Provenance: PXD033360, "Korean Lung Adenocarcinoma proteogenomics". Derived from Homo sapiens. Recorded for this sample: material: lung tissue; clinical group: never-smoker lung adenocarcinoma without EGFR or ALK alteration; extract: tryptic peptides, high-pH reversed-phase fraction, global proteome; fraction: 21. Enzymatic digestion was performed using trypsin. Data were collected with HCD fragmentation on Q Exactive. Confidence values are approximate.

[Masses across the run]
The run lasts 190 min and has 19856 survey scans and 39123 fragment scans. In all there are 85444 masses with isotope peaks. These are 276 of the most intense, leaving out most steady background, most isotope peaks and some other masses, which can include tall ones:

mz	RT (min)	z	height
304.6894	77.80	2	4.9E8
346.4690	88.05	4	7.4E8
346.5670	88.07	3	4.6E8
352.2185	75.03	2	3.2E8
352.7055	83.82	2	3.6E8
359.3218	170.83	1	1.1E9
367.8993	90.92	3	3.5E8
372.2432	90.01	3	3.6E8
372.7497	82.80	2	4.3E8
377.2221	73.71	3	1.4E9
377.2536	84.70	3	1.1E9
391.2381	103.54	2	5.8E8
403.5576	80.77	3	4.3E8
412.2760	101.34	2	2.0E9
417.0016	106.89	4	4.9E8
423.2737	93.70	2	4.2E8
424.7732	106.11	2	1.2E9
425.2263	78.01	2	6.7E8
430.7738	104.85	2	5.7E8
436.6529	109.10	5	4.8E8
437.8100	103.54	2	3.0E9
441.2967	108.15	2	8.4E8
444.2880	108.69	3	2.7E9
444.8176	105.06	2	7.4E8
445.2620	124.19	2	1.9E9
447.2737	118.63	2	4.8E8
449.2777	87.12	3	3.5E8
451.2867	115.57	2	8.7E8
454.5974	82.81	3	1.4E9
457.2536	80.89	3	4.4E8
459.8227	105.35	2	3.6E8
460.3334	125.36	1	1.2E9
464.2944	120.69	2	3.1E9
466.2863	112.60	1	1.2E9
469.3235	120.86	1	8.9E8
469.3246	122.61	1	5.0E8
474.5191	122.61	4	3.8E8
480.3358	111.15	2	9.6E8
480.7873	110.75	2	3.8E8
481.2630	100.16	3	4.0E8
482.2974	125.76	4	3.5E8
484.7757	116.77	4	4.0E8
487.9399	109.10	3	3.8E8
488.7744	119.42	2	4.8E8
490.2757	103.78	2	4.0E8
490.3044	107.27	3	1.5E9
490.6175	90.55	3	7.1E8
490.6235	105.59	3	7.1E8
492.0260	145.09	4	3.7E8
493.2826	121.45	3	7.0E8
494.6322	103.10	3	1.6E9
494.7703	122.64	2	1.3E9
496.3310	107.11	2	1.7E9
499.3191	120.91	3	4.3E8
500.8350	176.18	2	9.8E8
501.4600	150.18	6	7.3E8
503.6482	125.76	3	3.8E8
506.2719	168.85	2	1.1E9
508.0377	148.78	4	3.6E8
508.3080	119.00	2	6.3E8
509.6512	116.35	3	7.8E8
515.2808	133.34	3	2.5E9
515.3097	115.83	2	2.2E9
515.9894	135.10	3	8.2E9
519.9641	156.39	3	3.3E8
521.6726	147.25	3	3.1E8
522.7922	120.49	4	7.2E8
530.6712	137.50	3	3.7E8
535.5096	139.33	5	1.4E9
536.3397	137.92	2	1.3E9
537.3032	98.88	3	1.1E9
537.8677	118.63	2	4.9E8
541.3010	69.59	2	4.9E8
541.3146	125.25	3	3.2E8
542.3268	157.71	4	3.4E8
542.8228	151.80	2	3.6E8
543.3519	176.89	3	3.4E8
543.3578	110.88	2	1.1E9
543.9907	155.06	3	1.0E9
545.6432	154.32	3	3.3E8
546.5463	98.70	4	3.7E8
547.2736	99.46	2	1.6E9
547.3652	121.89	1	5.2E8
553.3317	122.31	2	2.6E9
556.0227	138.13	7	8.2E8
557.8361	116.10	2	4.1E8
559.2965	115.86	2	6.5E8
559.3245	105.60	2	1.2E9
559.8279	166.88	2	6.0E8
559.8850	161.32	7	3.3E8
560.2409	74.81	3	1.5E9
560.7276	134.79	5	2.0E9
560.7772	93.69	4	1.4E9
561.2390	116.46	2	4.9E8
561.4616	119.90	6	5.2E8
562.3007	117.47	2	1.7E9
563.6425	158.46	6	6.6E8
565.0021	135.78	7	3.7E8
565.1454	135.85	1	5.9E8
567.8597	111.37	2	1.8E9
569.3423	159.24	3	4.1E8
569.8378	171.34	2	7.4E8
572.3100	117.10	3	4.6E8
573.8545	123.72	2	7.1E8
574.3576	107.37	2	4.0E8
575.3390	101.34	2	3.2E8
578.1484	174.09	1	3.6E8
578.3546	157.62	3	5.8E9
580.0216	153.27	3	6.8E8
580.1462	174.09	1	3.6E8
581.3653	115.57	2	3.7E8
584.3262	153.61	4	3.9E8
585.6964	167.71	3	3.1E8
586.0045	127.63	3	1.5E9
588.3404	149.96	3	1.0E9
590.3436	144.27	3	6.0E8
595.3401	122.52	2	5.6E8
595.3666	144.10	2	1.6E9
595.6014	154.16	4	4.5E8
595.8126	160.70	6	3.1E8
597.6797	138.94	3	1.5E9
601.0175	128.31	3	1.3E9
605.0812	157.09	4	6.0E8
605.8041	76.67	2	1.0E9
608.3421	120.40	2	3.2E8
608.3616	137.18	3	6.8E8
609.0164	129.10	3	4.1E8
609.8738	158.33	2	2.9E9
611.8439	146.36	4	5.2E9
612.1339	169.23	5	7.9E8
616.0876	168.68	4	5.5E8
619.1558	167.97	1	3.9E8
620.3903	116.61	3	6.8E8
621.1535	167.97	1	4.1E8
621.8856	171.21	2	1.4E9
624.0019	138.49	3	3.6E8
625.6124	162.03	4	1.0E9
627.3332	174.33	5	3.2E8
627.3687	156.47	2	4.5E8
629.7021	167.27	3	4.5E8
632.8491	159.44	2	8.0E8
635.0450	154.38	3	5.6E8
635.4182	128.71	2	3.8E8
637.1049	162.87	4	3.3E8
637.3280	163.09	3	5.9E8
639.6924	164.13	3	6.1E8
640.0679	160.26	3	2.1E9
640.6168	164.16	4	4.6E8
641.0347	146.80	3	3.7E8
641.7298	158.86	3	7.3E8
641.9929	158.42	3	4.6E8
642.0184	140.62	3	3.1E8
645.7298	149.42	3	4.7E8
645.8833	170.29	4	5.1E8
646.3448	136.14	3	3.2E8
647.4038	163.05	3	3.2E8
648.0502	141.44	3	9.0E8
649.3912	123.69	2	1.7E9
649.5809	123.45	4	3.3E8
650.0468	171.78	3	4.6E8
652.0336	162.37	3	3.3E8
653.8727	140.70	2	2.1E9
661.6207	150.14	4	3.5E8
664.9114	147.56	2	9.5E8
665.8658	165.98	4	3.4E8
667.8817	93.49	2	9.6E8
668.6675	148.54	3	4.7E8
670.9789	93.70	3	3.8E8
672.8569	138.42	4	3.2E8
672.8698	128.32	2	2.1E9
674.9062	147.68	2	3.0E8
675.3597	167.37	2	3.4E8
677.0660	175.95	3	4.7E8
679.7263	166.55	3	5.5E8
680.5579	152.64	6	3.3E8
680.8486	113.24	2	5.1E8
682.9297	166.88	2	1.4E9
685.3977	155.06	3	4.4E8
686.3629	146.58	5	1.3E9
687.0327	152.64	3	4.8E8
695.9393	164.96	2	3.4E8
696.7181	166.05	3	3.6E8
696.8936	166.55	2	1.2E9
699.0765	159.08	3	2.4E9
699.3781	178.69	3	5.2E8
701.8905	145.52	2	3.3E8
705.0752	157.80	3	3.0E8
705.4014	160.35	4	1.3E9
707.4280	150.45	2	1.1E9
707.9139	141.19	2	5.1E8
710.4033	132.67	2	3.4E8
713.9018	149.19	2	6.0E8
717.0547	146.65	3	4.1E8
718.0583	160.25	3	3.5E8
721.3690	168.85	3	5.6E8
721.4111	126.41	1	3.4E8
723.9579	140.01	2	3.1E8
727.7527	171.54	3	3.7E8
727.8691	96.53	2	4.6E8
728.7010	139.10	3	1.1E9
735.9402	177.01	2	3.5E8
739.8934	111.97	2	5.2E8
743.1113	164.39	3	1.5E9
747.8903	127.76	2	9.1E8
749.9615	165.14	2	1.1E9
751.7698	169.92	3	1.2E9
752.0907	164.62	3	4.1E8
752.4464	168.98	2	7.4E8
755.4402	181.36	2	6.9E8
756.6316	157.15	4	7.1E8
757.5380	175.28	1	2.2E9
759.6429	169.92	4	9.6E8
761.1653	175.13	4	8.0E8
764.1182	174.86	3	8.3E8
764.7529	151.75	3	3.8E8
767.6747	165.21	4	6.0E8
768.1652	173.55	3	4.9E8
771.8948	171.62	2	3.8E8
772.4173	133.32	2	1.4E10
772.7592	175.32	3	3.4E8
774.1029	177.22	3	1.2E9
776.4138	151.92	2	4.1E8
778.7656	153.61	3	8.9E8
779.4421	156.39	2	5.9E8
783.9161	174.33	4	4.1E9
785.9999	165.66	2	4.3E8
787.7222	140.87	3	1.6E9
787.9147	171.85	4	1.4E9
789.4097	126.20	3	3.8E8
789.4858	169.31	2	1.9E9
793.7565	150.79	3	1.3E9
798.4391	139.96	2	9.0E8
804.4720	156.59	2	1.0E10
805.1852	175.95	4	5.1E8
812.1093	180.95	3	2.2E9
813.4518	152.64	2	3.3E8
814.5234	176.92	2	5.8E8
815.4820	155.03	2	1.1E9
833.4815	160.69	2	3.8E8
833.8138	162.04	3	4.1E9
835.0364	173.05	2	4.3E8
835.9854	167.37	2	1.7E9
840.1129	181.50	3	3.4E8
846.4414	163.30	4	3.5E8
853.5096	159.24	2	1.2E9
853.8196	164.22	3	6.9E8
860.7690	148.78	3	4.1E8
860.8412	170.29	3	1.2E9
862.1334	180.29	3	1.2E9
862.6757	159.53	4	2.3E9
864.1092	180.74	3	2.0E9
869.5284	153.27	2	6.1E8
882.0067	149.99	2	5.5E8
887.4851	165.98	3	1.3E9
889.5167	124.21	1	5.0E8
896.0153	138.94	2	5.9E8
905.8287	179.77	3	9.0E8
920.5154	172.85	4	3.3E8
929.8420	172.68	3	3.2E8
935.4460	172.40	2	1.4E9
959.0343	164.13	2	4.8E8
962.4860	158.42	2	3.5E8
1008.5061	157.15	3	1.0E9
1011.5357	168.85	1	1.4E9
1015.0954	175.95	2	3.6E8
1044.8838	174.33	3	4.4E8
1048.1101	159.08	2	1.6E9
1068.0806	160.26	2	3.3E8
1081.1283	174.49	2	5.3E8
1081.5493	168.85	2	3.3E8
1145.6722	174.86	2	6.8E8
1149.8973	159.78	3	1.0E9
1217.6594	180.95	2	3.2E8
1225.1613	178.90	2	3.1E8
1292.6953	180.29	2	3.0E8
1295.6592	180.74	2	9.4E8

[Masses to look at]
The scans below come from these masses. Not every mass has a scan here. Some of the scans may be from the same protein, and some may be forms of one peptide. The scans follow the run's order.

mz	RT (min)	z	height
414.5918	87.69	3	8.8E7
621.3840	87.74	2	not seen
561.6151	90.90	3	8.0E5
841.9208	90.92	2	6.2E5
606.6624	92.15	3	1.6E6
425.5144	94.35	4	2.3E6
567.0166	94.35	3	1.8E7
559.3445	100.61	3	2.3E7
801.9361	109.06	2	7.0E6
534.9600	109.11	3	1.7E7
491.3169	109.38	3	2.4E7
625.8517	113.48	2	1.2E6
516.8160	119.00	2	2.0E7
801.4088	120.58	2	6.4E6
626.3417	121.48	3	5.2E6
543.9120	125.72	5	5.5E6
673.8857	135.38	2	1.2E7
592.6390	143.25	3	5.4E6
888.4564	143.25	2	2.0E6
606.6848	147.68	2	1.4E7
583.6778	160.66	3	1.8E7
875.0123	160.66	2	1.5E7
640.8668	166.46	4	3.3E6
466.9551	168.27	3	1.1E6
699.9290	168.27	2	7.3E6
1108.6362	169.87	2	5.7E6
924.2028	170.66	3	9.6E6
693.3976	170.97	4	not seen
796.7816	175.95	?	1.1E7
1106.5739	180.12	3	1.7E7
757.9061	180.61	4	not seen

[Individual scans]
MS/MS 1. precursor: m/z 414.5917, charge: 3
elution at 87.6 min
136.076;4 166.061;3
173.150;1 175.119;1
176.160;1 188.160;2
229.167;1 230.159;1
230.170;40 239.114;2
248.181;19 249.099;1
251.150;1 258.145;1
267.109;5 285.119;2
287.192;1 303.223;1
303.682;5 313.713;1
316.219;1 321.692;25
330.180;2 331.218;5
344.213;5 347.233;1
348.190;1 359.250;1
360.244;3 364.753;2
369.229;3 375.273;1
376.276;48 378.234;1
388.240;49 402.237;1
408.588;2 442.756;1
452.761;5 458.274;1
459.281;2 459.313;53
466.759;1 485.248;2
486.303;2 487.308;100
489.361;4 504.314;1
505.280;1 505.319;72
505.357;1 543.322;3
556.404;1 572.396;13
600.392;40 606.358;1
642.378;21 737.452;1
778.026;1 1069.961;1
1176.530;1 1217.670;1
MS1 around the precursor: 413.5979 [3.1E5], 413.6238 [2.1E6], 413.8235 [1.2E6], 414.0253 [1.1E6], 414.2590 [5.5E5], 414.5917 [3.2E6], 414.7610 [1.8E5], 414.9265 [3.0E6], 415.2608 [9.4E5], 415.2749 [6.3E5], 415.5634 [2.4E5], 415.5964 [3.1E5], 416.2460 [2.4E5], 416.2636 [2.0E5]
Interpretation: [+229.1629]-TGVIHEK[+229.1629], 99%
Assigned peaks: 230.17 is whole tag, 239.11 is int(HE-CO), 249.10 is int(HE-H2O), 251.15 is int(IH), 267.11 is int(HE), 303.22 is a1+, 321.69 is y3++, 331.22 is b1+, 359.25 is y1-NH3+, 360.24 is a2+, 369.23 is b5++, 376.28 is y1+, 378.23 is y4++, 388.24 is b2+, 408.59 is prec-H2O+++, 459.31 is a3+, 487.31 is b3+, 505.32 is y2+, 572.40 is a4+, 600.39 is b4+, 642.38 is y3+, 737.45 is b5+

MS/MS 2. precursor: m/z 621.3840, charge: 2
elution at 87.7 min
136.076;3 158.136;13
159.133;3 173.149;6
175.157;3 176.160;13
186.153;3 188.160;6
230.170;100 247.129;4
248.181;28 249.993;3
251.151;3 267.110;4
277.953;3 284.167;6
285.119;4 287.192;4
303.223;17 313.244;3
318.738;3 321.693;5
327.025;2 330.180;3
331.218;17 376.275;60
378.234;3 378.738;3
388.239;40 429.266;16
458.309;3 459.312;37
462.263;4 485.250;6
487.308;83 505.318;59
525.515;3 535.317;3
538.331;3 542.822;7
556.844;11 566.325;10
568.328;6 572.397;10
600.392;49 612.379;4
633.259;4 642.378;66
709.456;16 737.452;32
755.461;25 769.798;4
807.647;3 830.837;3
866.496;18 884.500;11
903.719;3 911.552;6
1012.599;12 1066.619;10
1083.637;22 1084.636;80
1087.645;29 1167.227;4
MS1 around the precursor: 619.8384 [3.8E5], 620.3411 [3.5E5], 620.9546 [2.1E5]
Same neutral mass as scan 1, at another charge and at about the same time. Shared peaks include that scan's b2+, b3+, b4+, b5+, y1+, y2+, y3+ and y4++.
Interpretation: [+229.1629]-TGVIHEK[+229.1629], 99%
Assigned peaks: 230.17 is whole tag, 251.15 is int(IH), 267.11 is int(HE), 303.22 is a1+, 331.22 is b1+, 376.28 is y1+, 378.23 is y4++, 388.24 is b2+, 459.31 is a3+, 487.31 is b3+, 505.32 is y2+, 572.40 is a4+, 600.39 is b4+, 612.38 is prec-H2O++, 642.38 is y3+, 709.46 is a5+, 737.45 is b5+, 755.46 is y4+, 866.50 is b6+, 911.55 is y6+

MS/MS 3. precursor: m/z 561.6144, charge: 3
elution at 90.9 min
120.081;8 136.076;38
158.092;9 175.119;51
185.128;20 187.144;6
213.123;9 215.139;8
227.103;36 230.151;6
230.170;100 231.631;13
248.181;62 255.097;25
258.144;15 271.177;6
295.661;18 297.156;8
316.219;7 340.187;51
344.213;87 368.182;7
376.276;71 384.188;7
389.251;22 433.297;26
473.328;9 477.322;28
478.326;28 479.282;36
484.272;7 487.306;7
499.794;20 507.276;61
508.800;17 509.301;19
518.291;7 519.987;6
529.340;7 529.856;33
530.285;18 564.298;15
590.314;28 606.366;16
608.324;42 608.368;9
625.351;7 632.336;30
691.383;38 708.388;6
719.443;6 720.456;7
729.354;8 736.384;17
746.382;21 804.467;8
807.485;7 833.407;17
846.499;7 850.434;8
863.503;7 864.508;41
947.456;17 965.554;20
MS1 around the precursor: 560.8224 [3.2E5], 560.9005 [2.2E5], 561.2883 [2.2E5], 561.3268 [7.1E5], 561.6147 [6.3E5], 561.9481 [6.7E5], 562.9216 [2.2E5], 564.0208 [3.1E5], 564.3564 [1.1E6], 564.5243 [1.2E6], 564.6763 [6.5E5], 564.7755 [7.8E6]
Interpretation: [+229.1629]-NYTQNSNNETLR, 99%
Assigned peaks: 136.08 is Imm-Y, 158.09 is y1-NH3+, 175.12 is y1+, 230.17 is whole tag, 271.18 is y2-NH3+, 316.22 is a1+, 344.21 is b1+, 389.25 is y3+, 479.28 is a2+, 507.28 is b2+, 518.29 is y4+, 590.31 is b3-H2O+, 608.32 is b3+, 632.34 is y5+, 708.39 is a4+, 729.35 is y6-NH3+, 736.38 is b4+, 746.38 is y6+, 833.41 is y7+, 850.43 is b5+, 947.46 is y8+

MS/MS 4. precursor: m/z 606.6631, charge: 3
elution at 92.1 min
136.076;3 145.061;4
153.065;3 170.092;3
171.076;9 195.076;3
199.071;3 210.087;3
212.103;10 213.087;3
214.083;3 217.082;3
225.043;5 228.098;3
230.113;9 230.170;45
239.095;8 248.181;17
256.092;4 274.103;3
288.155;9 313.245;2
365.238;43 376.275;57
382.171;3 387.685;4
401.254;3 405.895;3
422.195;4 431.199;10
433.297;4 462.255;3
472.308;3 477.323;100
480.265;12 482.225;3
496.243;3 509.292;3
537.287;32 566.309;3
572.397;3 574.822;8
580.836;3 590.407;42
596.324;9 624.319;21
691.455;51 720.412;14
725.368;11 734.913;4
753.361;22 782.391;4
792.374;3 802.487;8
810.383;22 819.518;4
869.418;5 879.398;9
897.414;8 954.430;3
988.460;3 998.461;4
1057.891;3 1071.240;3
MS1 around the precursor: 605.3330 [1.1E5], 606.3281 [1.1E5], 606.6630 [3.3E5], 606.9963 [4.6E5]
Interpretation: no peptide assigned

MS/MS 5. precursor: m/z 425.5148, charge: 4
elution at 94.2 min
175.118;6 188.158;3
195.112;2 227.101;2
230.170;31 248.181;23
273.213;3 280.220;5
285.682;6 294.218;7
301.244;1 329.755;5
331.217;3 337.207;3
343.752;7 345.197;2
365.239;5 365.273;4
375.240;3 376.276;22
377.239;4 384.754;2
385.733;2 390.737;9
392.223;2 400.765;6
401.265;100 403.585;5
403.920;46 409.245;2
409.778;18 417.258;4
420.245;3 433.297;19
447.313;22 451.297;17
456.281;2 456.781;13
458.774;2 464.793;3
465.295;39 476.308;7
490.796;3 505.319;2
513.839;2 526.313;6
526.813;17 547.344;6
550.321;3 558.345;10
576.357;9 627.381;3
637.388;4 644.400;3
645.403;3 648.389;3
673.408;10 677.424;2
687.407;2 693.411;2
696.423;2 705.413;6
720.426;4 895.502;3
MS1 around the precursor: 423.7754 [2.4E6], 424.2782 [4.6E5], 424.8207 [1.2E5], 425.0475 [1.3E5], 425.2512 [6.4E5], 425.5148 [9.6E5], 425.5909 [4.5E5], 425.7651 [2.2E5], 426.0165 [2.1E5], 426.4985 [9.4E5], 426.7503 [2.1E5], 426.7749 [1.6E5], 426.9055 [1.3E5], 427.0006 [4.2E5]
Interpretation: [+229.1629]-K[+229.1629]VDQPPEAK[+229.1629], 99%
Assigned peaks: 195.11 is int(PP), 227.10 is int(PE), 230.17 is whole tag, 294.22 is b1++, 337.21 is y4++, 343.75 is b2++, 376.28 is y1+, 385.73 is y5++, 401.27 is b3++, 447.31 is y2+, 456.78 is b4-NH3++, 465.30 is b4++, 558.35 is y3-H2O+, 576.36 is y3+, 673.41 is y4+

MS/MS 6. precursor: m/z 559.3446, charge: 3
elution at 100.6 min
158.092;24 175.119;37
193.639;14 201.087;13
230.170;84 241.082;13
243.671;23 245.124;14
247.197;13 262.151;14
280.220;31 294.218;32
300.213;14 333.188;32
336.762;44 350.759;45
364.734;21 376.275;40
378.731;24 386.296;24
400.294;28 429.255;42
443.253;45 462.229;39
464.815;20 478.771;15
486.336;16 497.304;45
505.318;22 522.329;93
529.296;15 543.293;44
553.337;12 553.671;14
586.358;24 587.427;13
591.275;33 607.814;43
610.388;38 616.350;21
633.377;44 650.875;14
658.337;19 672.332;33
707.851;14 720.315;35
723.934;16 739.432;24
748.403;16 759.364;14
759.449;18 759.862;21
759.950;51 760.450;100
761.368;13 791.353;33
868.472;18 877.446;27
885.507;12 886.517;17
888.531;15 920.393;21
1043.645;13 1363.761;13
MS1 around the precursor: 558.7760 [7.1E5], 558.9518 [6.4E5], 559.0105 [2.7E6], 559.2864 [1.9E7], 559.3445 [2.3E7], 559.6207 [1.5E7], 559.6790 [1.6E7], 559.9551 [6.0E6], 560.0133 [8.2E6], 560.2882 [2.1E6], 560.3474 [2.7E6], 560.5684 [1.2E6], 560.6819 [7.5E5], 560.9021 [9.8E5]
Interpretation: [+229.1629]-K[+229.1629]LVEDQEK[+229.1629], 99%
Assigned peaks: 230.17 is whole tag, 294.22 is b1++, 350.76 is b2++, 376.28 is y1+, 400.29 is b3++, 464.82 is b4++, 505.32 is y2+, 522.33 is b5++, 553.34 is prec-H2O+++, 553.67 is prec-NH3+++, 586.36 is b6++, 587.43 is b1+, 616.35 is y3-NH3+, 633.38 is y3+, 650.88 is b7++, 748.40 is y4+, 877.45 is y5+, 1043.65 is b5+
Further peaks fit a co-eluting peptide: [+229.1629]-RQLEEAEEEASR, charge 3, m/z 559.29; its peaks: 175.12 is y1+, 262.15 is y2+, 333.19 is y3+, 462.23 is y4+, 591.28 is y5+, 720.32 is y6+, 791.35 is y7+, 920.39 is y8+

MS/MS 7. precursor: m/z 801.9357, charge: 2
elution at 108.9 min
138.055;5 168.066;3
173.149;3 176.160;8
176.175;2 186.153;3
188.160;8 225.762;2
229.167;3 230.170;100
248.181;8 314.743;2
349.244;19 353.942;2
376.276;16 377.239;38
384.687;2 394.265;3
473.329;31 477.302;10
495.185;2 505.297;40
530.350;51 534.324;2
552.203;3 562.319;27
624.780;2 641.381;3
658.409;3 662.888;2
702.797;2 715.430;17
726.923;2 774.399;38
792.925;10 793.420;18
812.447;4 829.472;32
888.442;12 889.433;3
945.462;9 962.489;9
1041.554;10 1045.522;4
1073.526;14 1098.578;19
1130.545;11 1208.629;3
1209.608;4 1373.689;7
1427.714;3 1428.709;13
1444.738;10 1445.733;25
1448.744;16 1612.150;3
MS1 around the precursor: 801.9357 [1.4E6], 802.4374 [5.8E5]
Interpretation: [+229.1629]-FQGPDNGQGPK[+229.1629], 99%
Assigned peaks: 230.17 is whole tag, 349.24 is a1+, 376.28 is y1+, 377.24 is b1+, 473.33 is y2+, 477.30 is a2+, 505.30 is b2+, 530.35 is y3+, 534.32 is a3+, 562.32 is b3+, 641.38 is y4-NH3+, 658.41 is y4+, 715.43 is y5+, 774.40 is b5+, 792.93 is prec-H2O++, 793.42 is prec-NH3++, 812.45 is y6-NH3+, 829.47 is y6+, 888.44 is b6+, 945.46 is b7+, 1041.55 is y8+, 1045.52 is a8+, 1073.53 is b8+, 1098.58 is y9+, 1130.55 is b9+, 1208.63 is y10-H2O+

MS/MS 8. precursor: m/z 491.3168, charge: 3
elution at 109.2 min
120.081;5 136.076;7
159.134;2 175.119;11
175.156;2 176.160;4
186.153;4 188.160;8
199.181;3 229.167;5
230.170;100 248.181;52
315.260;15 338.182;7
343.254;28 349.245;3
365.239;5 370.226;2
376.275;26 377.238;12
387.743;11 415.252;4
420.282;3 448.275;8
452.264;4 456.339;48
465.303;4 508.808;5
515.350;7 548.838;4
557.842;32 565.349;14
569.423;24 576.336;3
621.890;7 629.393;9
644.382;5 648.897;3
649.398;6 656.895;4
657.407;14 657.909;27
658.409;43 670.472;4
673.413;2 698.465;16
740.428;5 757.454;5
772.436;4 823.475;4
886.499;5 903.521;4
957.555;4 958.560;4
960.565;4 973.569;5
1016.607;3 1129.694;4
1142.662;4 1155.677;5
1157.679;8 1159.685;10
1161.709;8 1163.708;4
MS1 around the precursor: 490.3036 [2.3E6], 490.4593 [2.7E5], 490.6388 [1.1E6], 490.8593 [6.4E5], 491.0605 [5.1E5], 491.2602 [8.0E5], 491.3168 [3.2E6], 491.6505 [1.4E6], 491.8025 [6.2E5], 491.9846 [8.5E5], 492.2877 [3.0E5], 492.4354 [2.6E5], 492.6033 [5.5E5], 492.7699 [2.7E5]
Interpretation: [+229.1629]-ILIEQNRK[+229.1629], 99%
Assigned peaks: 230.17 is whole tag, 315.26 is a1+, 343.25 is b1+, 376.28 is y1+, 387.74 is y4++, 452.26 is y5++, 456.34 is b2+, 508.81 is y6++, 515.35 is y2-NH3+, 548.84 is b7++, 565.35 is y7++, 569.42 is b3+, 629.39 is y3-NH3+, 670.47 is a4+, 698.47 is b4+, 757.45 is y4-NH3+, 886.50 is y5-NH3+, 903.52 is y5+, 1016.61 is y6+, 1129.69 is y7+

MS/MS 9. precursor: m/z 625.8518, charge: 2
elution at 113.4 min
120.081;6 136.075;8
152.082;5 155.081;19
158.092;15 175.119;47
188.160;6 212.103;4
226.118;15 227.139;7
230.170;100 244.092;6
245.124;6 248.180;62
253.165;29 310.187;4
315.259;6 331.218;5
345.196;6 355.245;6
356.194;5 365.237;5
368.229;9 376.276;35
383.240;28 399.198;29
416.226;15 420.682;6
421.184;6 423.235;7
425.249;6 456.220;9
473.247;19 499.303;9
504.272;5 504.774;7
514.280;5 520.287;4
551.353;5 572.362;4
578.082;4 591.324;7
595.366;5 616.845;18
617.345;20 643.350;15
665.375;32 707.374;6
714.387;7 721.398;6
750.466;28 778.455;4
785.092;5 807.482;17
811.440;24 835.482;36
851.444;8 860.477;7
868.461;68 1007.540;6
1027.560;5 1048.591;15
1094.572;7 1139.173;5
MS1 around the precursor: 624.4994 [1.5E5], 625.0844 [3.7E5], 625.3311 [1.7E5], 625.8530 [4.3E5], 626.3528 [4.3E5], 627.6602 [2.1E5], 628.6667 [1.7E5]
Interpretation: [+42.0106]-ALRGPAGLGPGSR, 99%
Assigned peaks: 155.08 is int(GP), 158.09 is y1-NH3+, 175.12 is y1+, 212.10 is int(GPG), 226.12 is int(GPA), 227.14 is b2+, 245.12 is y2-NH3+, 355.25 is a3+, 383.24 is b3+, 399.20 is y4-NH3+, 416.23 is y4+, 423.24 is b4-NH3+, 456.22 is y5-NH3+, 473.25 is y5+, 504.27 is y11-NH3++, 520.29 is b5-NH3+, 591.32 is b6-NH3+, 616.85 is prec-H2O++, 617.35 is prec-NH3++, 643.35 is y7+, 665.38 is b7+, 714.39 is y8+, 750.47 is a8+, 778.46 is b8+, 807.48 is a9+, 811.44 is y9+, 835.48 is b9+, 851.44 is y10-NH3+, 868.46 is y10+, 1007.54 is y11-NH3+

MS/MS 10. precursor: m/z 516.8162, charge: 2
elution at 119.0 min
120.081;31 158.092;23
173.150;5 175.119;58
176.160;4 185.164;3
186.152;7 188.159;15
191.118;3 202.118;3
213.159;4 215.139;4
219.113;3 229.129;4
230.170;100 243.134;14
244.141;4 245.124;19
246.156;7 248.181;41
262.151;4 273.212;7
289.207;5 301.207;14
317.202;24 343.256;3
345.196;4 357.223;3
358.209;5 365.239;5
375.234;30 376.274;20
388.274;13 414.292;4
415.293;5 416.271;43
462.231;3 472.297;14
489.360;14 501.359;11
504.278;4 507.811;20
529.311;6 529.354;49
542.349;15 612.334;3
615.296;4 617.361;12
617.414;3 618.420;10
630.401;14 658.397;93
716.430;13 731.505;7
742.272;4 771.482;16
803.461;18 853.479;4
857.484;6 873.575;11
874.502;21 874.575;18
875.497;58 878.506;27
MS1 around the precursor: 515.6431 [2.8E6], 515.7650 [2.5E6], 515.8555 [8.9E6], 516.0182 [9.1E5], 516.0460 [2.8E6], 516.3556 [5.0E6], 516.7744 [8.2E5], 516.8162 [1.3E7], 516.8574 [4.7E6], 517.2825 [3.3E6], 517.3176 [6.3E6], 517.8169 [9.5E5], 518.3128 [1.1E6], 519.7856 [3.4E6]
Interpretation: [+229.1629]-SVIEISR, 80%; else [+229.1629]-SVIELSR, 15%
Assigned peaks for the leading candidate: 158.09 is y1-NH3+, 175.12 is y1+, 185.16 is int(VI-CO), 213.16 is int(VI), 215.14 is int(IE-CO), 230.17 is whole tag, 243.13 is int(IE), 244.14 is y2-H2O+, 245.12 is y2-NH3+, 262.15 is y2+, 289.21 is a1+, 317.20 is b1+, 357.22 is y3-H2O+, 358.21 is y3-NH3+, 375.23 is y3+, 388.27 is a2+, 416.27 is b2+, 501.36 is a3+, 504.28 is y4+, 507.81 is prec-H2O++, 529.35 is b3+, 617.36 is y5+, 630.40 is a4+, 658.40 is b4+, 716.43 is y6+, 771.48 is b5+

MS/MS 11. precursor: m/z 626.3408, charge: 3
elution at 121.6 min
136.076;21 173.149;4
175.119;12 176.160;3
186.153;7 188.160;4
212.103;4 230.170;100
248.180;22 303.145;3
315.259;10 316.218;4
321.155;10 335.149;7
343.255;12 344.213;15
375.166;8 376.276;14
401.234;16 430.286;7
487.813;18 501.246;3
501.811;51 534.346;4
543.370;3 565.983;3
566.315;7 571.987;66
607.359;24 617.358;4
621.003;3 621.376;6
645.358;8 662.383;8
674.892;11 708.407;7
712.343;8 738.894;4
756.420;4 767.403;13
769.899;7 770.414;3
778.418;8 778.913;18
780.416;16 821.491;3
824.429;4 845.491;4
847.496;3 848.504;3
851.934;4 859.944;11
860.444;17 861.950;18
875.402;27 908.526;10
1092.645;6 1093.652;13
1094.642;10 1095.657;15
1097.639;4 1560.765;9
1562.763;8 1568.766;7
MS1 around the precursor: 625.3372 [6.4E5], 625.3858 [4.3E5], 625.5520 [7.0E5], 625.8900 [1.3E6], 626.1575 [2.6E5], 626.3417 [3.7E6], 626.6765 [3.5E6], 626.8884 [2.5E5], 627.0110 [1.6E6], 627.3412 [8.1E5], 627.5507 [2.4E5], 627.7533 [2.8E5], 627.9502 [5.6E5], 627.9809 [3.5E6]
Interpretation: [+229.1629]-NGPFK[+229.1629]PNYYRY, 99%
Assigned peaks: 136.08 is Imm-Y, 230.17 is whole tag, 316.22 is a1+, 321.16 is y2-NH3+, 344.21 is b1+, 375.17 is int(PNY), 401.23 is b2+, 501.25 is y3+, 501.81 is b5++, 607.36 is b7++, 617.36 is a4+, 645.36 is b4+, 738.89 is y9++, 767.40 is y10++, 770.41 is b9++, 875.40 is y6+

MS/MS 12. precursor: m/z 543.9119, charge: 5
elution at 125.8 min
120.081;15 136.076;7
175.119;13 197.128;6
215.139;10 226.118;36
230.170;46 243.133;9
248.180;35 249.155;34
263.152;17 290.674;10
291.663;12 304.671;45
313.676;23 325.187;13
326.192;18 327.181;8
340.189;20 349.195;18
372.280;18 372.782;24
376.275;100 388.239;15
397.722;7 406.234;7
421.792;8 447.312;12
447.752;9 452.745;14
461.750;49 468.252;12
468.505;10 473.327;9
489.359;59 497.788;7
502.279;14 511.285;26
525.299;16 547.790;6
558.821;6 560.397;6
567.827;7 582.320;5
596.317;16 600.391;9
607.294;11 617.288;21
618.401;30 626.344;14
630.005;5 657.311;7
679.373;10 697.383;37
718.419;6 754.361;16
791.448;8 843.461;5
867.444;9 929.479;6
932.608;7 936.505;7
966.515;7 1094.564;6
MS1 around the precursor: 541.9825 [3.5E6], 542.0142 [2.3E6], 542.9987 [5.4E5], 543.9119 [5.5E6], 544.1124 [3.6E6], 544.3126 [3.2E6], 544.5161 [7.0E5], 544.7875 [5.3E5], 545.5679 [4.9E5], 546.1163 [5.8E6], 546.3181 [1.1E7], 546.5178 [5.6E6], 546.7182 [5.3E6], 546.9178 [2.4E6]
Interpretation: [+229.1629]-ASHTAPQVLFSHREPPLELK[+229.1629], 99%
Assigned peaks: 120.08 is Imm-F, 215.14 is int(LE-CO), 226.12 is int(PQ), 230.17 is whole tag, 243.13 is int(LE), 263.15 is b3++, 304.67 is b4-H2O++, 313.68 is b4++, 325.19 is int(PQV), 340.19 is b5-H2O++, 349.20 is b5++, 376.28 is y1+, 388.24 is b2+, 397.72 is b6++, 452.75 is b7-H2O++, 461.75 is b7++, 489.36 is y2+, 502.28 is b8-H2O++, 511.29 is b8++, 525.30 is b3+, 558.82 is b9-H2O++, 567.83 is b9++, 600.39 is y3-H2O+, 618.40 is y3+, 626.34 is b4+, 630.01 is b15+++, 679.37 is b5-H2O+, 697.38 is b5+, 791.45 is y11++

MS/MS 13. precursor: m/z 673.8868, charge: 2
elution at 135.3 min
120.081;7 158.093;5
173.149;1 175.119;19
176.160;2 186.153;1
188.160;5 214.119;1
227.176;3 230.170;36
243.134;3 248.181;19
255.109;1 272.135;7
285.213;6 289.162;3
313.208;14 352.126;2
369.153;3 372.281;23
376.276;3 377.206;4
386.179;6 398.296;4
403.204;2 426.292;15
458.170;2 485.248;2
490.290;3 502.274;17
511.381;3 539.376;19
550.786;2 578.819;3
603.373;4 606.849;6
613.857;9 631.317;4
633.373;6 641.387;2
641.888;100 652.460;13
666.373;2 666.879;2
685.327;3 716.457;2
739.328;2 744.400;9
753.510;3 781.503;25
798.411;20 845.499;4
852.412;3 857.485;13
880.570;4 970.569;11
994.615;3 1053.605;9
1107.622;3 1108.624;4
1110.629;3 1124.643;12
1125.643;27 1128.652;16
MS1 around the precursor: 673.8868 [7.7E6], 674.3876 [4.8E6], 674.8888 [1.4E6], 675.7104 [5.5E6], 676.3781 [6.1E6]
Interpretation: [+229.1629]-M[+15.9949]ILLEVNNR, 99%
Assigned peaks: 158.09 is y1-NH3+, 175.12 is y1+, 230.17 is whole tag, 272.14 is y2-NH3+, 289.16 is y2+, 377.21 is b1+, 386.18 is y3-NH3+, 403.20 is y3+, 426.29 is b2-CH4SO+, 485.25 is y4-NH3+, 490.29 is b2+, 502.27 is y4+, 539.38 is b3-CH4SO+, 603.37 is b3+, 631.32 is y5+, 641.89 is prec-CH4SO++, 652.46 is b4-CH4SO+, 716.46 is b4+, 744.40 is y6+, 781.50 is b5-CH4SO+, 845.50 is b5+, 857.49 is y7+, 880.57 is b6-CH4SO+, 970.57 is y8+, 994.62 is b7-CH4SO+

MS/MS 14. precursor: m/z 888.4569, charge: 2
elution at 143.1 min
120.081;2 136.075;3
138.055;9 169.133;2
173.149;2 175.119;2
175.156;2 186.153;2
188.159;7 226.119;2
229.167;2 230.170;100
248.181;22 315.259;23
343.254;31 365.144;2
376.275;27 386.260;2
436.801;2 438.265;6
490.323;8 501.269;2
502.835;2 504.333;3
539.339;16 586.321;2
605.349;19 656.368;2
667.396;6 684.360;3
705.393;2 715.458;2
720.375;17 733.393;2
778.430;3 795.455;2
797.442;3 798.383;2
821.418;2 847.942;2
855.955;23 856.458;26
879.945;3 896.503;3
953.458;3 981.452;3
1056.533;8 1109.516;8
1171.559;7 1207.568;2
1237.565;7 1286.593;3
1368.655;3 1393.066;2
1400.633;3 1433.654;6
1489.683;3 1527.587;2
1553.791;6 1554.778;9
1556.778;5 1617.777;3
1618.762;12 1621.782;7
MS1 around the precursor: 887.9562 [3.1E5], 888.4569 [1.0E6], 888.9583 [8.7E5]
Interpretation: [+229.1629]-LFDDC[+57.0215]TQQYK[+229.1629], 99%
Assigned peaks: 120.08 is Imm-F, 136.08 is Imm-Y, 230.17 is whole tag, 315.26 is a1+, 343.25 is b1+, 376.28 is y1+, 490.32 is b2+, 539.34 is y2+, 605.35 is b3+, 667.40 is y3+, 720.38 is b4+, 778.43 is y4-NH3+, 795.46 is y4+, 879.95 is prec-NH3++, 896.50 is y5+, 953.46 is a6+, 981.45 is b6+, 1056.53 is y6+, 1109.52 is b7+, 1171.56 is y7+, 1237.57 is b8+, 1286.59 is y8+, 1400.63 is b9+, 1433.65 is y9+

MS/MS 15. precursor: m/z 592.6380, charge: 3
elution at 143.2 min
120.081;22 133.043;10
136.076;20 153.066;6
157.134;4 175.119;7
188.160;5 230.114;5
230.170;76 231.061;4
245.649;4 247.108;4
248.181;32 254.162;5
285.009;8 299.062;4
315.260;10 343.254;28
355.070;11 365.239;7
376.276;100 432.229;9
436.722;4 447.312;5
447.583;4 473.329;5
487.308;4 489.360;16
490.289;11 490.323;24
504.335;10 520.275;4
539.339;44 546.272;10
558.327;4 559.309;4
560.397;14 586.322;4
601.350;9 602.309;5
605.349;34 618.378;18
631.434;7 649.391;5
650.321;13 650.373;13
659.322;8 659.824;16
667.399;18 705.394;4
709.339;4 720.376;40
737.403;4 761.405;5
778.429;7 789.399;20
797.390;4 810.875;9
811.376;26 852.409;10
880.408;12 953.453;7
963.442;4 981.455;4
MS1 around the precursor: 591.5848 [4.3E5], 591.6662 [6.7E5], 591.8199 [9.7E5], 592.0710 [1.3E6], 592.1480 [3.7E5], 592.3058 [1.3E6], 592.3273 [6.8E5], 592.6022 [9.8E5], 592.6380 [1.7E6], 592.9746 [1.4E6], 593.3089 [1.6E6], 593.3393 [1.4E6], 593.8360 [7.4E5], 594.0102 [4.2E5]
The same neutral mass as scan 14, at another charge and at about the same time. Recurring here: scan 14's b1+, b2+, b3+, b4+, b6+, y1+, y2+ and y3+.
Interpretation: [+229.1629]-LFDDC[+57.0215]TQQYK[+229.1629], 99%
Assigned peaks: 120.08 is Imm-F, 133.04 is Imm-C(cam), 136.08 is Imm-Y, 230.11 is int(TQ), 230.17 is whole tag, 231.06 is int(DD), 315.26 is a1+, 343.25 is b1+, 376.28 is y1+, 490.32 is b2+, 539.34 is y2+, 605.35 is b3+, 649.39 is y3-H2O+, 650.37 is y3-NH3+, 667.40 is y3+, 720.38 is b4+, 778.43 is y4-NH3+, 852.41 is a5+, 880.41 is b5+, 963.44 is b6-H2O+, 981.46 is b6+

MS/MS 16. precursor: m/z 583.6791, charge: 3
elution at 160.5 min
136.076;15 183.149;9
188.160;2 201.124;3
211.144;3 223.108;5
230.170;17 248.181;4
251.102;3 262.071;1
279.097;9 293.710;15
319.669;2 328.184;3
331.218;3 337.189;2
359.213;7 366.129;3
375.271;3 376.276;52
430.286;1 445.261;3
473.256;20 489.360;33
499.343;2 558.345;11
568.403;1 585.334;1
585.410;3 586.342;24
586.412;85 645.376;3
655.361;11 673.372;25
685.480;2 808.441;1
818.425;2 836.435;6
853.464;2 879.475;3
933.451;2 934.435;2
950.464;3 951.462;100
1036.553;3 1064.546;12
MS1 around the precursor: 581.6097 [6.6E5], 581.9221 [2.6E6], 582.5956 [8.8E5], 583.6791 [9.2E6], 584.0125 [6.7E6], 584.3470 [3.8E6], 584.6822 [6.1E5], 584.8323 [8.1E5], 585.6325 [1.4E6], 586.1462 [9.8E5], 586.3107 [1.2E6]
Interpretation: [+229.1629]-ENLSYDLVPLK[+229.1629], 99%
Assigned peaks: 136.08 is Imm-Y, 183.15 is int(PL-CO), 201.12 is int(LS), 211.14 is int(PL), 223.11 is int(SY-CO), 230.17 is whole tag, 251.10 is int(SY), 279.10 is int(YD), 293.71 is y3++, 328.18 is int(DLV), 331.22 is a1+, 359.21 is b1+, 366.13 is int(SYD), 376.28 is y1+, 445.26 is a2+, 473.26 is b2+, 489.36 is y2+, 558.35 is a3+, 568.40 is y3-H2O+, 586.34 is b3+, 586.41 is y3+, 645.38 is a4+, 655.36 is b4-H2O+, 673.37 is b4+, 685.48 is y4+, 808.44 is a5+, 818.43 is b5-H2O+, 836.44 is b5+, 933.45 is b6-H2O+, 934.44 is b6-NH3+, 951.46 is b6+, 1036.55 is a7+, 1064.55 is b7+

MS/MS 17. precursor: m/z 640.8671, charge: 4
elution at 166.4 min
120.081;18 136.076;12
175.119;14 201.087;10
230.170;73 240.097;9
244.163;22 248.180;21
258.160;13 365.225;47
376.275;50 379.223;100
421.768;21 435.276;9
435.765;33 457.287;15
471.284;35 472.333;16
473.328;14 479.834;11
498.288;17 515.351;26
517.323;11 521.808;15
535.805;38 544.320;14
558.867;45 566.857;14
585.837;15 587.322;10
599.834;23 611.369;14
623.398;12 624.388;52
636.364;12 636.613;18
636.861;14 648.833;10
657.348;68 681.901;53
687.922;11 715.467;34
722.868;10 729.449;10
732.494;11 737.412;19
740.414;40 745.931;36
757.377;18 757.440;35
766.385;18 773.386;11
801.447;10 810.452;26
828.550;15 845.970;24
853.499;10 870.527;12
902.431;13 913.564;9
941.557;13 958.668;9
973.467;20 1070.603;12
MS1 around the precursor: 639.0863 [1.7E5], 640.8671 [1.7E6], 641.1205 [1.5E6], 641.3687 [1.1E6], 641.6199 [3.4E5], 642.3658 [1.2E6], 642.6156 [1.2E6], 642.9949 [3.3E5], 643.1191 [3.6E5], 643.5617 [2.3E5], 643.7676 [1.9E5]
Interpretation: [+229.1629]-REIEIAEQDMSALISLRK[+229.1629], 99%
Assigned peaks: 201.09 is int(AE), 230.17 is whole tag, 258.16 is b2++, 376.28 is y1+, 379.22 is b4++, 435.77 is b5++, 471.28 is b6++, 479.83 is y6++, 498.29 is b2-NH3+, 515.35 is y7++, 535.81 is b7++, 558.87 is y8++, 599.83 is b8++, 611.37 is b3-NH3+, 624.39 is y9++, 636.36 is prec-H2O++++, 636.61 is prec-NH3++++, 636.86 is prec-NH3++++ isotope, 648.83 is b9-NH3++, 657.35 is b9++, 681.90 is y10++, 715.47 is y4-NH3+, 722.87 is b10++, 729.45 is a4+, 732.49 is y4+, 737.41 is y11-NH3++, 740.41 is b4-NH3+, 745.93 is y11++, 757.38 is b11-H2O++, 757.44 is b4+, 766.39 is b11++, 801.45 is y12-H2O++, 810.45 is y12++, 828.55 is y5-NH3+, 845.97 is y13++, 853.50 is b5-NH3+, 870.53 is b5+, 913.56 is a6+, 941.56 is b6+, 958.67 is y6+, 1070.60 is b7+

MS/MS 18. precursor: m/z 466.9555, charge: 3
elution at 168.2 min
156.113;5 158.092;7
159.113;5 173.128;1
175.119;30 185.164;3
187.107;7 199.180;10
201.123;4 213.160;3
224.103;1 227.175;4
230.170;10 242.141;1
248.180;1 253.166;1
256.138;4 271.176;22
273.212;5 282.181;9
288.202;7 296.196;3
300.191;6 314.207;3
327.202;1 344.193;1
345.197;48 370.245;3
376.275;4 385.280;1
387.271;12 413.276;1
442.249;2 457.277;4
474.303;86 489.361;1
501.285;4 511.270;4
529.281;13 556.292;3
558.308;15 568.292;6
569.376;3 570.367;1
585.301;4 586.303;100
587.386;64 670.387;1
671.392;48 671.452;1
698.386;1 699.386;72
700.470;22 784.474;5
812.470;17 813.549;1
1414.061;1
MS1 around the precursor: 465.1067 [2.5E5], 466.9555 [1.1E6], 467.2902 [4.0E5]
Interpretation: [+229.1629]-DPSGLLISVIR, 99%
Assigned peaks: 158.09 is y1-NH3+, 159.11 is int(SV-CO), 173.13 is int(IS-CO), 175.12 is y1+, 185.16 is int(VI-CO), 187.11 is int(SV), 199.18 is int(LL-CO), 201.12 is int(IS), 213.16 is int(VI), 227.18 is int(LL), 230.17 is whole tag, 271.18 is y2-NH3+, 282.18 is int(ISV-H2O), 288.20 is y2+, 296.20 is int(LIS-H2O), 300.19 is int(ISV), 314.21 is int(LIS), 345.20 is b1+, 370.25 is y3-NH3+, 387.27 is y3+, 413.28 is int(LISV), 442.25 is b2+, 457.28 is y4-NH3+, 474.30 is y4+, 501.29 is a3+, 511.27 is b3-H2O+, 529.28 is b3+, 558.31 is a4+, 568.29 is b4-H2O+, 569.38 is y5-H2O+, 586.30 is b4+, 587.39 is y5+, 671.39 is a5+, 699.39 is b5+, 700.47 is y6+, 784.47 is a6+, 812.47 is b6+, 813.55 is y7+

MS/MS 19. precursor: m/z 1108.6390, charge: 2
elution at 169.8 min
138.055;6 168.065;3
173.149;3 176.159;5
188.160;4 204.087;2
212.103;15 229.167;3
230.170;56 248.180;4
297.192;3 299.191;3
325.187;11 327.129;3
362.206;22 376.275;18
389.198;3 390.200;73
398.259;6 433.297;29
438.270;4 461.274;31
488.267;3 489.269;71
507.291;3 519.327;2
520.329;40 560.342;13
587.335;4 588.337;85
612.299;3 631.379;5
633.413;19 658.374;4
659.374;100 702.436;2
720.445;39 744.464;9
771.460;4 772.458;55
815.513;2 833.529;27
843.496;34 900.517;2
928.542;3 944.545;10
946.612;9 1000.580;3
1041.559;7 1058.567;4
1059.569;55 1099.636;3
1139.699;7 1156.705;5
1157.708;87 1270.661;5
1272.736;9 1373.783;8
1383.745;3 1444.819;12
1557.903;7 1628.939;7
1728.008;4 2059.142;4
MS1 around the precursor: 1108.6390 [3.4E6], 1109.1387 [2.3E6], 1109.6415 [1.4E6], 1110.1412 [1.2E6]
Interpretation: [+229.1629]-C[+57.0215]VVALATDPNILSLSGK[+229.1629], 99%
Assigned peaks: 212.10 is int(PN), 230.17 is whole tag, 325.19 is int(PNI), 327.13 is int(DPN), 362.21 is a1+, 376.28 is y1+, 390.20 is b1+, 433.30 is y2+, 438.27 is int(PNIL), 461.27 is a2+, 489.27 is b2+, 520.33 is y3+, 560.34 is a3+, 588.34 is b3+, 631.38 is a4+, 633.41 is y4+, 659.37 is b4+, 702.44 is y5-H2O+, 720.45 is y5+, 744.46 is a5+, 772.46 is b5+, 815.51 is y6-H2O+, 833.53 is y6+, 843.50 is b6+, 944.55 is b7+, 946.61 is y7+, 1041.56 is b8-H2O+, 1059.57 is b8+, 1099.64 is prec-H2O++, 1139.70 is y9-H2O+, 1157.71 is y9+, 1270.66 is b10+, 1272.74 is y10+, 1373.78 is y11+, 1383.75 is b11+, 1444.82 is y12+, 1557.90 is y13+, 1628.94 is y14+, 1728.01 is y15+

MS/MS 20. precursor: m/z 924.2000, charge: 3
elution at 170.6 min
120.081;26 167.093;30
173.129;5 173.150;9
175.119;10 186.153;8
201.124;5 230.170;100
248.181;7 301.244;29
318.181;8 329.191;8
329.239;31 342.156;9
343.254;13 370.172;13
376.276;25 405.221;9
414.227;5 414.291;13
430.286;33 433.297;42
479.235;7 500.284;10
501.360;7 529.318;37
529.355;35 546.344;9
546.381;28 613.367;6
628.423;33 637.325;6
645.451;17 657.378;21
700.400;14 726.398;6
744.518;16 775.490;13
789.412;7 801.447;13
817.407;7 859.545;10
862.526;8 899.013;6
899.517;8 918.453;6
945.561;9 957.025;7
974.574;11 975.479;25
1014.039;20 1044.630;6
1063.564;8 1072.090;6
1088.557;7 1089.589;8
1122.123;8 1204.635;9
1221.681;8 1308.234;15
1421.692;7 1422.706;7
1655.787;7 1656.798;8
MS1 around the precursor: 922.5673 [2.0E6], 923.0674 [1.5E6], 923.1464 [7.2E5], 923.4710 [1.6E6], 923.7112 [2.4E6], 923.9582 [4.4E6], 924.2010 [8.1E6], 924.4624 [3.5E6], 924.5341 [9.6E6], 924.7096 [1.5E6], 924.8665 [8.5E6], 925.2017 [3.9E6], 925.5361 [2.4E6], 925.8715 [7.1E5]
Interpretation: [+229.1629]-VTVVFSTVFK[+229.1629]DDDDVVIGK[+229.1629], 99%
Assigned peaks: 120.08 is Imm-F, 173.13 is int(TV-CO), 201.12 is int(TV), 230.17 is whole tag, 301.24 is a1+, 329.24 is b1+, 376.28 is y1+, 430.29 is b2+, 433.30 is y2+, 501.36 is a3+, 529.36 is b3+, 546.38 is y3+, 628.42 is b4+, 645.45 is y4+, 744.52 is y5+, 775.49 is b5+, 859.55 is y6+, 862.53 is b6+, 899.01 is b12++, 899.52 is b12++ isotope, 945.56 is b7-H2O+, 974.57 is y7+, 1014.04 is b14++, 1044.63 is b8-H2O+, 1072.09 is y15++, 1204.64 is y9+, 1221.68 is y18++

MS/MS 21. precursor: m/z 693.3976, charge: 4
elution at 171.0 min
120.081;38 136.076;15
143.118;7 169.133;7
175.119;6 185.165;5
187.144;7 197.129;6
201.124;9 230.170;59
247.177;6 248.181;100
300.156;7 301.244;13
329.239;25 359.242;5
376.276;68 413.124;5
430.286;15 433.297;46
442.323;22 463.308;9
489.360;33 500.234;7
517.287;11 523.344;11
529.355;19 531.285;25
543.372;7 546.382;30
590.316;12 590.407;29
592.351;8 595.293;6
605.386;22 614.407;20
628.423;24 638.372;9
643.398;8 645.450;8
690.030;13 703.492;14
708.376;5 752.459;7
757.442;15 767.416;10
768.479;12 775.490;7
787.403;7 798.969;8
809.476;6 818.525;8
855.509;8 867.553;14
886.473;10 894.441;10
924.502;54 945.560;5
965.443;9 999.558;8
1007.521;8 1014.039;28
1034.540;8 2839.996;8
The same neutral mass as scan 20, at another charge and at about the same time. The peaks in common include scan 20's b3+, b4+, b5+, b14++, y1+, y2+, y3+ and y4+.
Interpretation: [+229.1629]-VTVVFSTVFK[+229.1629]DDDDVVIGK[+229.1629], 90%
Assigned peaks: 120.08 is Imm-F, 230.17 is whole tag, 301.24 is a1+, 329.24 is b1+, 376.28 is y1+, 430.29 is b2+, 433.30 is y2+, 529.36 is b3+, 546.38 is y3+, 628.42 is b4+, 645.45 is y4+, 775.49 is b5+, 945.56 is b7-H2O+, 1014.04 is b14++
Further peaks fit a co-eluting peptide: [+229.1629]-TVLAPGVVLIVQQGDLAR, charge 3, m/z 693.42; its peaks: 175.12 is y1+, 359.24 is y3+, 531.29 is y5+, 543.37 is b3+, 614.41 is b4+, 768.48 is b6+, 787.40 is y7+, 867.55 is b7+, 886.47 is y8+, 999.56 is y9+

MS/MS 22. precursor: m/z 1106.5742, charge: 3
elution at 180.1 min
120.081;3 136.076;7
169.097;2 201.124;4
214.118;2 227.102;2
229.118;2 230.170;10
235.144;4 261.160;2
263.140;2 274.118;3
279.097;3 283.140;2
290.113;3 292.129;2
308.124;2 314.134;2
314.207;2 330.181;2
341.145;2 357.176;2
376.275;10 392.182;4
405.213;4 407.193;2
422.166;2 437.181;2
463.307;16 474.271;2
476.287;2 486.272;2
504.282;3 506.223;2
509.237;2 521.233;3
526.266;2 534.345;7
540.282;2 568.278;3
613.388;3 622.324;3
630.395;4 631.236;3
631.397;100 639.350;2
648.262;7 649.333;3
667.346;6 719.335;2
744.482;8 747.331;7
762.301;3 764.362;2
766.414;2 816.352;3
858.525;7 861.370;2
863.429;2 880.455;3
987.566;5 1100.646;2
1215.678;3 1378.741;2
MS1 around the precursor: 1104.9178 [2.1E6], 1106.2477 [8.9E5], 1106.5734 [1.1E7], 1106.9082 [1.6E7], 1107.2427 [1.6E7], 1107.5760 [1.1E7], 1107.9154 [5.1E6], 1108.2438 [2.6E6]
Interpretation: VYGSFLVNPESGYNVSLLYDLENLPASK[+229.1629], 99%
Assigned peaks: 120.08 is Imm-F, 136.08 is Imm-Y, 169.10 is int(PA), 201.12 is int(SL), 214.12 is int(VN), 227.10 is int(PE), 229.12 is int(DL), 230.17 is whole tag, 235.14 is a2+, 261.16 is int(FL), 263.14 is b2+, 274.12 is int(GSF-H2O), 279.10 is int(YD), 290.11 is int(YGS-H2O), 292.13 is int(GSF), 308.12 is int(YGS), 314.13 is int(PES), 314.21 is int(SLL), 341.15 is int(NPE), 357.18 is int(LEN), 376.28 is y1+, 392.18 is int(LYD), 405.21 is int(GSFL), 407.19 is b4+, 422.17 is int(SGYN), 463.31 is y2+, 474.27 is int(FLVN), 534.35 is y3+, 613.39 is y4-H2O+, 631.40 is y4+, 639.35 is a6+, 648.26 is int(PESGYN), 649.33 is b6-H2O+, 667.35 is b6+, 744.48 is y5+, 766.41 is b7+, 858.53 is y6+, 863.43 is b8-NH3+, 880.46 is b8+, 987.57 is y7+, 1100.65 is y8+, 1215.68 is y9+, 1378.74 is y10+

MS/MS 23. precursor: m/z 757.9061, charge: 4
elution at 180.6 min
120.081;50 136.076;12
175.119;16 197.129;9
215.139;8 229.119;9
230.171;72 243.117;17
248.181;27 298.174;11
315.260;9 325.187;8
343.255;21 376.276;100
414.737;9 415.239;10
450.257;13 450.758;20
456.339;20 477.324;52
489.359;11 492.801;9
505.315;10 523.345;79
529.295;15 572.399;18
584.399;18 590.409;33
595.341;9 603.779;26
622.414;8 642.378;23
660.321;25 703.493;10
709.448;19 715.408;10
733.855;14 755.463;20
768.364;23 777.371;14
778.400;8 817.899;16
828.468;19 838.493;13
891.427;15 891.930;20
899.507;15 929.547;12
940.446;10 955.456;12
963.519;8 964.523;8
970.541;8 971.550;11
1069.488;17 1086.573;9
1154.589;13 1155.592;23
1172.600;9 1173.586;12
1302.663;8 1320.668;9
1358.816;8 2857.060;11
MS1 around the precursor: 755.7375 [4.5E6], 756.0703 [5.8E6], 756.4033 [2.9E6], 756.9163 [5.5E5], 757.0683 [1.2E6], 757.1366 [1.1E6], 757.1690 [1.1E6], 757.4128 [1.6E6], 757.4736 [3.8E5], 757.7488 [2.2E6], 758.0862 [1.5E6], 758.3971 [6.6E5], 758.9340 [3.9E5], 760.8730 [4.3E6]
Interpretation: [+229.1629]-VMYMGEEHLFSVEQITAMLLTK[+229.1629], 99%
Assigned peaks: 120.08 is Imm-F, 136.08 is Imm-Y, 197.13 is int(IT-H2O), 215.14 is int(IT), 229.12 is int(VE), 230.17 is whole tag, 376.28 is y1+, 477.32 is y2+, 572.40 is y3-H2O+, 590.41 is y3+, 603.78 is b8++, 660.32 is b9++, 703.49 is y4+, 733.86 is b10++, 768.36 is b11-H2O++, 777.37 is b11++, 817.90 is b12-H2O++, 891.43 is b13++, 891.93 is b13++ isotope, 940.45 is b6+, 955.46 is b14++, 971.55 is y15-H2O++, 1069.49 is b7+

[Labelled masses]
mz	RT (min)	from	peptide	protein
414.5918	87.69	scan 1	[+229.1629]-TGVIHEK[+229.1629]	PRRC1
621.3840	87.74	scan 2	[+229.1629]-TGVIHEK[+229.1629]	PRRC1
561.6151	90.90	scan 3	[+229.1629]-NYTQNSNNETLR	SRPK1
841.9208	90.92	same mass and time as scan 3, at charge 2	[+229.1629]-NYTQNSNNETLR	SRPK1
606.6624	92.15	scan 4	unlabelled	-
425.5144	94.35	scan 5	[+229.1629]-K[+229.1629]VDQPPEAK[+229.1629]	HSPH1
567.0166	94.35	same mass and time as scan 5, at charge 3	[+229.1629]-K[+229.1629]VDQPPEAK[+229.1629]	HSPH1
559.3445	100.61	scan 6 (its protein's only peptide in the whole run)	[+229.1629]-K[+229.1629]LVEDQEK[+229.1629]	BCAP29 (rests on one peptide)
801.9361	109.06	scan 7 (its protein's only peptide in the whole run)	[+229.1629]-FQGPDNGQGPK[+229.1629]	TXNL1 (rests on one peptide)
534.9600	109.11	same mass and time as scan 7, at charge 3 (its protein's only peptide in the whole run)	[+229.1629]-FQGPDNGQGPK[+229.1629]	TXNL1 (rests on one peptide)
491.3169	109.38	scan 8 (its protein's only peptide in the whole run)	[+229.1629]-ILIEQNRK[+229.1629]	PLOD2 (rests on one peptide)
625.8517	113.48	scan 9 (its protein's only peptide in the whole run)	[+42.0106]-ALRGPAGLGPGSR	DENND6A (rests on one peptide)
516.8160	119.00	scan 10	[+229.1629]-SVIEISR (I or L uncertain)	MAP3K4 (or a close relative)
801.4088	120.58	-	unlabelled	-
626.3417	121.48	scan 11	[+229.1629]-NGPFK[+229.1629]PNYYRY	AHCYL1 (or a close relative)
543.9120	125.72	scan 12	[+229.1629]-ASHTAPQVLFSHREPPLELK[+229.1629]	ARPC2
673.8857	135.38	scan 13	[+229.1629]-M[+15.9949]ILLEVNNR	ARPC2
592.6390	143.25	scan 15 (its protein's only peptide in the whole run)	[+229.1629]-LFDDC[+57.0215]TQQYK[+229.1629]	PPP2R5D (rests on one peptide)
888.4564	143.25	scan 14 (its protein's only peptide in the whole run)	[+229.1629]-LFDDC[+57.0215]TQQYK[+229.1629]	PPP2R5D (rests on one peptide)
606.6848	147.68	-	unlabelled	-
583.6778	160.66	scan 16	[+229.1629]-ENLSYDLVPLK[+229.1629]	HSPH1
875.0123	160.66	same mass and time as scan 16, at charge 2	[+229.1629]-ENLSYDLVPLK[+229.1629]	HSPH1
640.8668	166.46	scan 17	[+229.1629]-REIEIAEQDMSALISLRK[+229.1629]	AHCYL1
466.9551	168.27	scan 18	[+229.1629]-DPSGLLISVIR	EXOC4
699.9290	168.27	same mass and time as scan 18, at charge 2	[+229.1629]-DPSGLLISVIR	EXOC4
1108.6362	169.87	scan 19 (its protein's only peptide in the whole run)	[+229.1629]-C[+57.0215]VVALATDPNILSLSGK[+229.1629]	DHRS1 (rests on one peptide)
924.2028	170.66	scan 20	[+229.1629]-VTVVFSTVFK[+229.1629]DDDDVVIGK[+229.1629]	ARPC2
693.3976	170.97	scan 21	[+229.1629]-VTVVFSTVFK[+229.1629]DDDDVVIGK[+229.1629]	ARPC2
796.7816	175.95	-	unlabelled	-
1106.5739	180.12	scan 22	VYGSFLVNPESGYNVSLLYDLENLPASK[+229.1629]	ARPC2
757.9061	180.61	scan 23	[+229.1629]-VMYMGEEHLFSVEQITAMLLTK[+229.1629]	HSPH1

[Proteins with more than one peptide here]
- Scans 5, 16 and 23: 3 peptides of Heat shock protein 105 kDa (HSPH1, Q92598). These scans cover residues 85-95, 103-124 and 577-585 of its 858 residues.
- Scans 11 and 17: 2 peptides of S-adenosylhomocysteine hydrolase-like protein 1 (AHCYL1, O43865). These scans cover residues 118-135 and 520-530 of its 530 residues. 1 of the peptides could also come from a close relative.
- Scans 12, 13, 20, 21 and 22: 4 peptides of Actin-related protein 2/3 complex subunit 2 (ARPC2, O15144). These scans cover residues 1-9, 79-106, 161-179 and 191-210 of its 300 residues.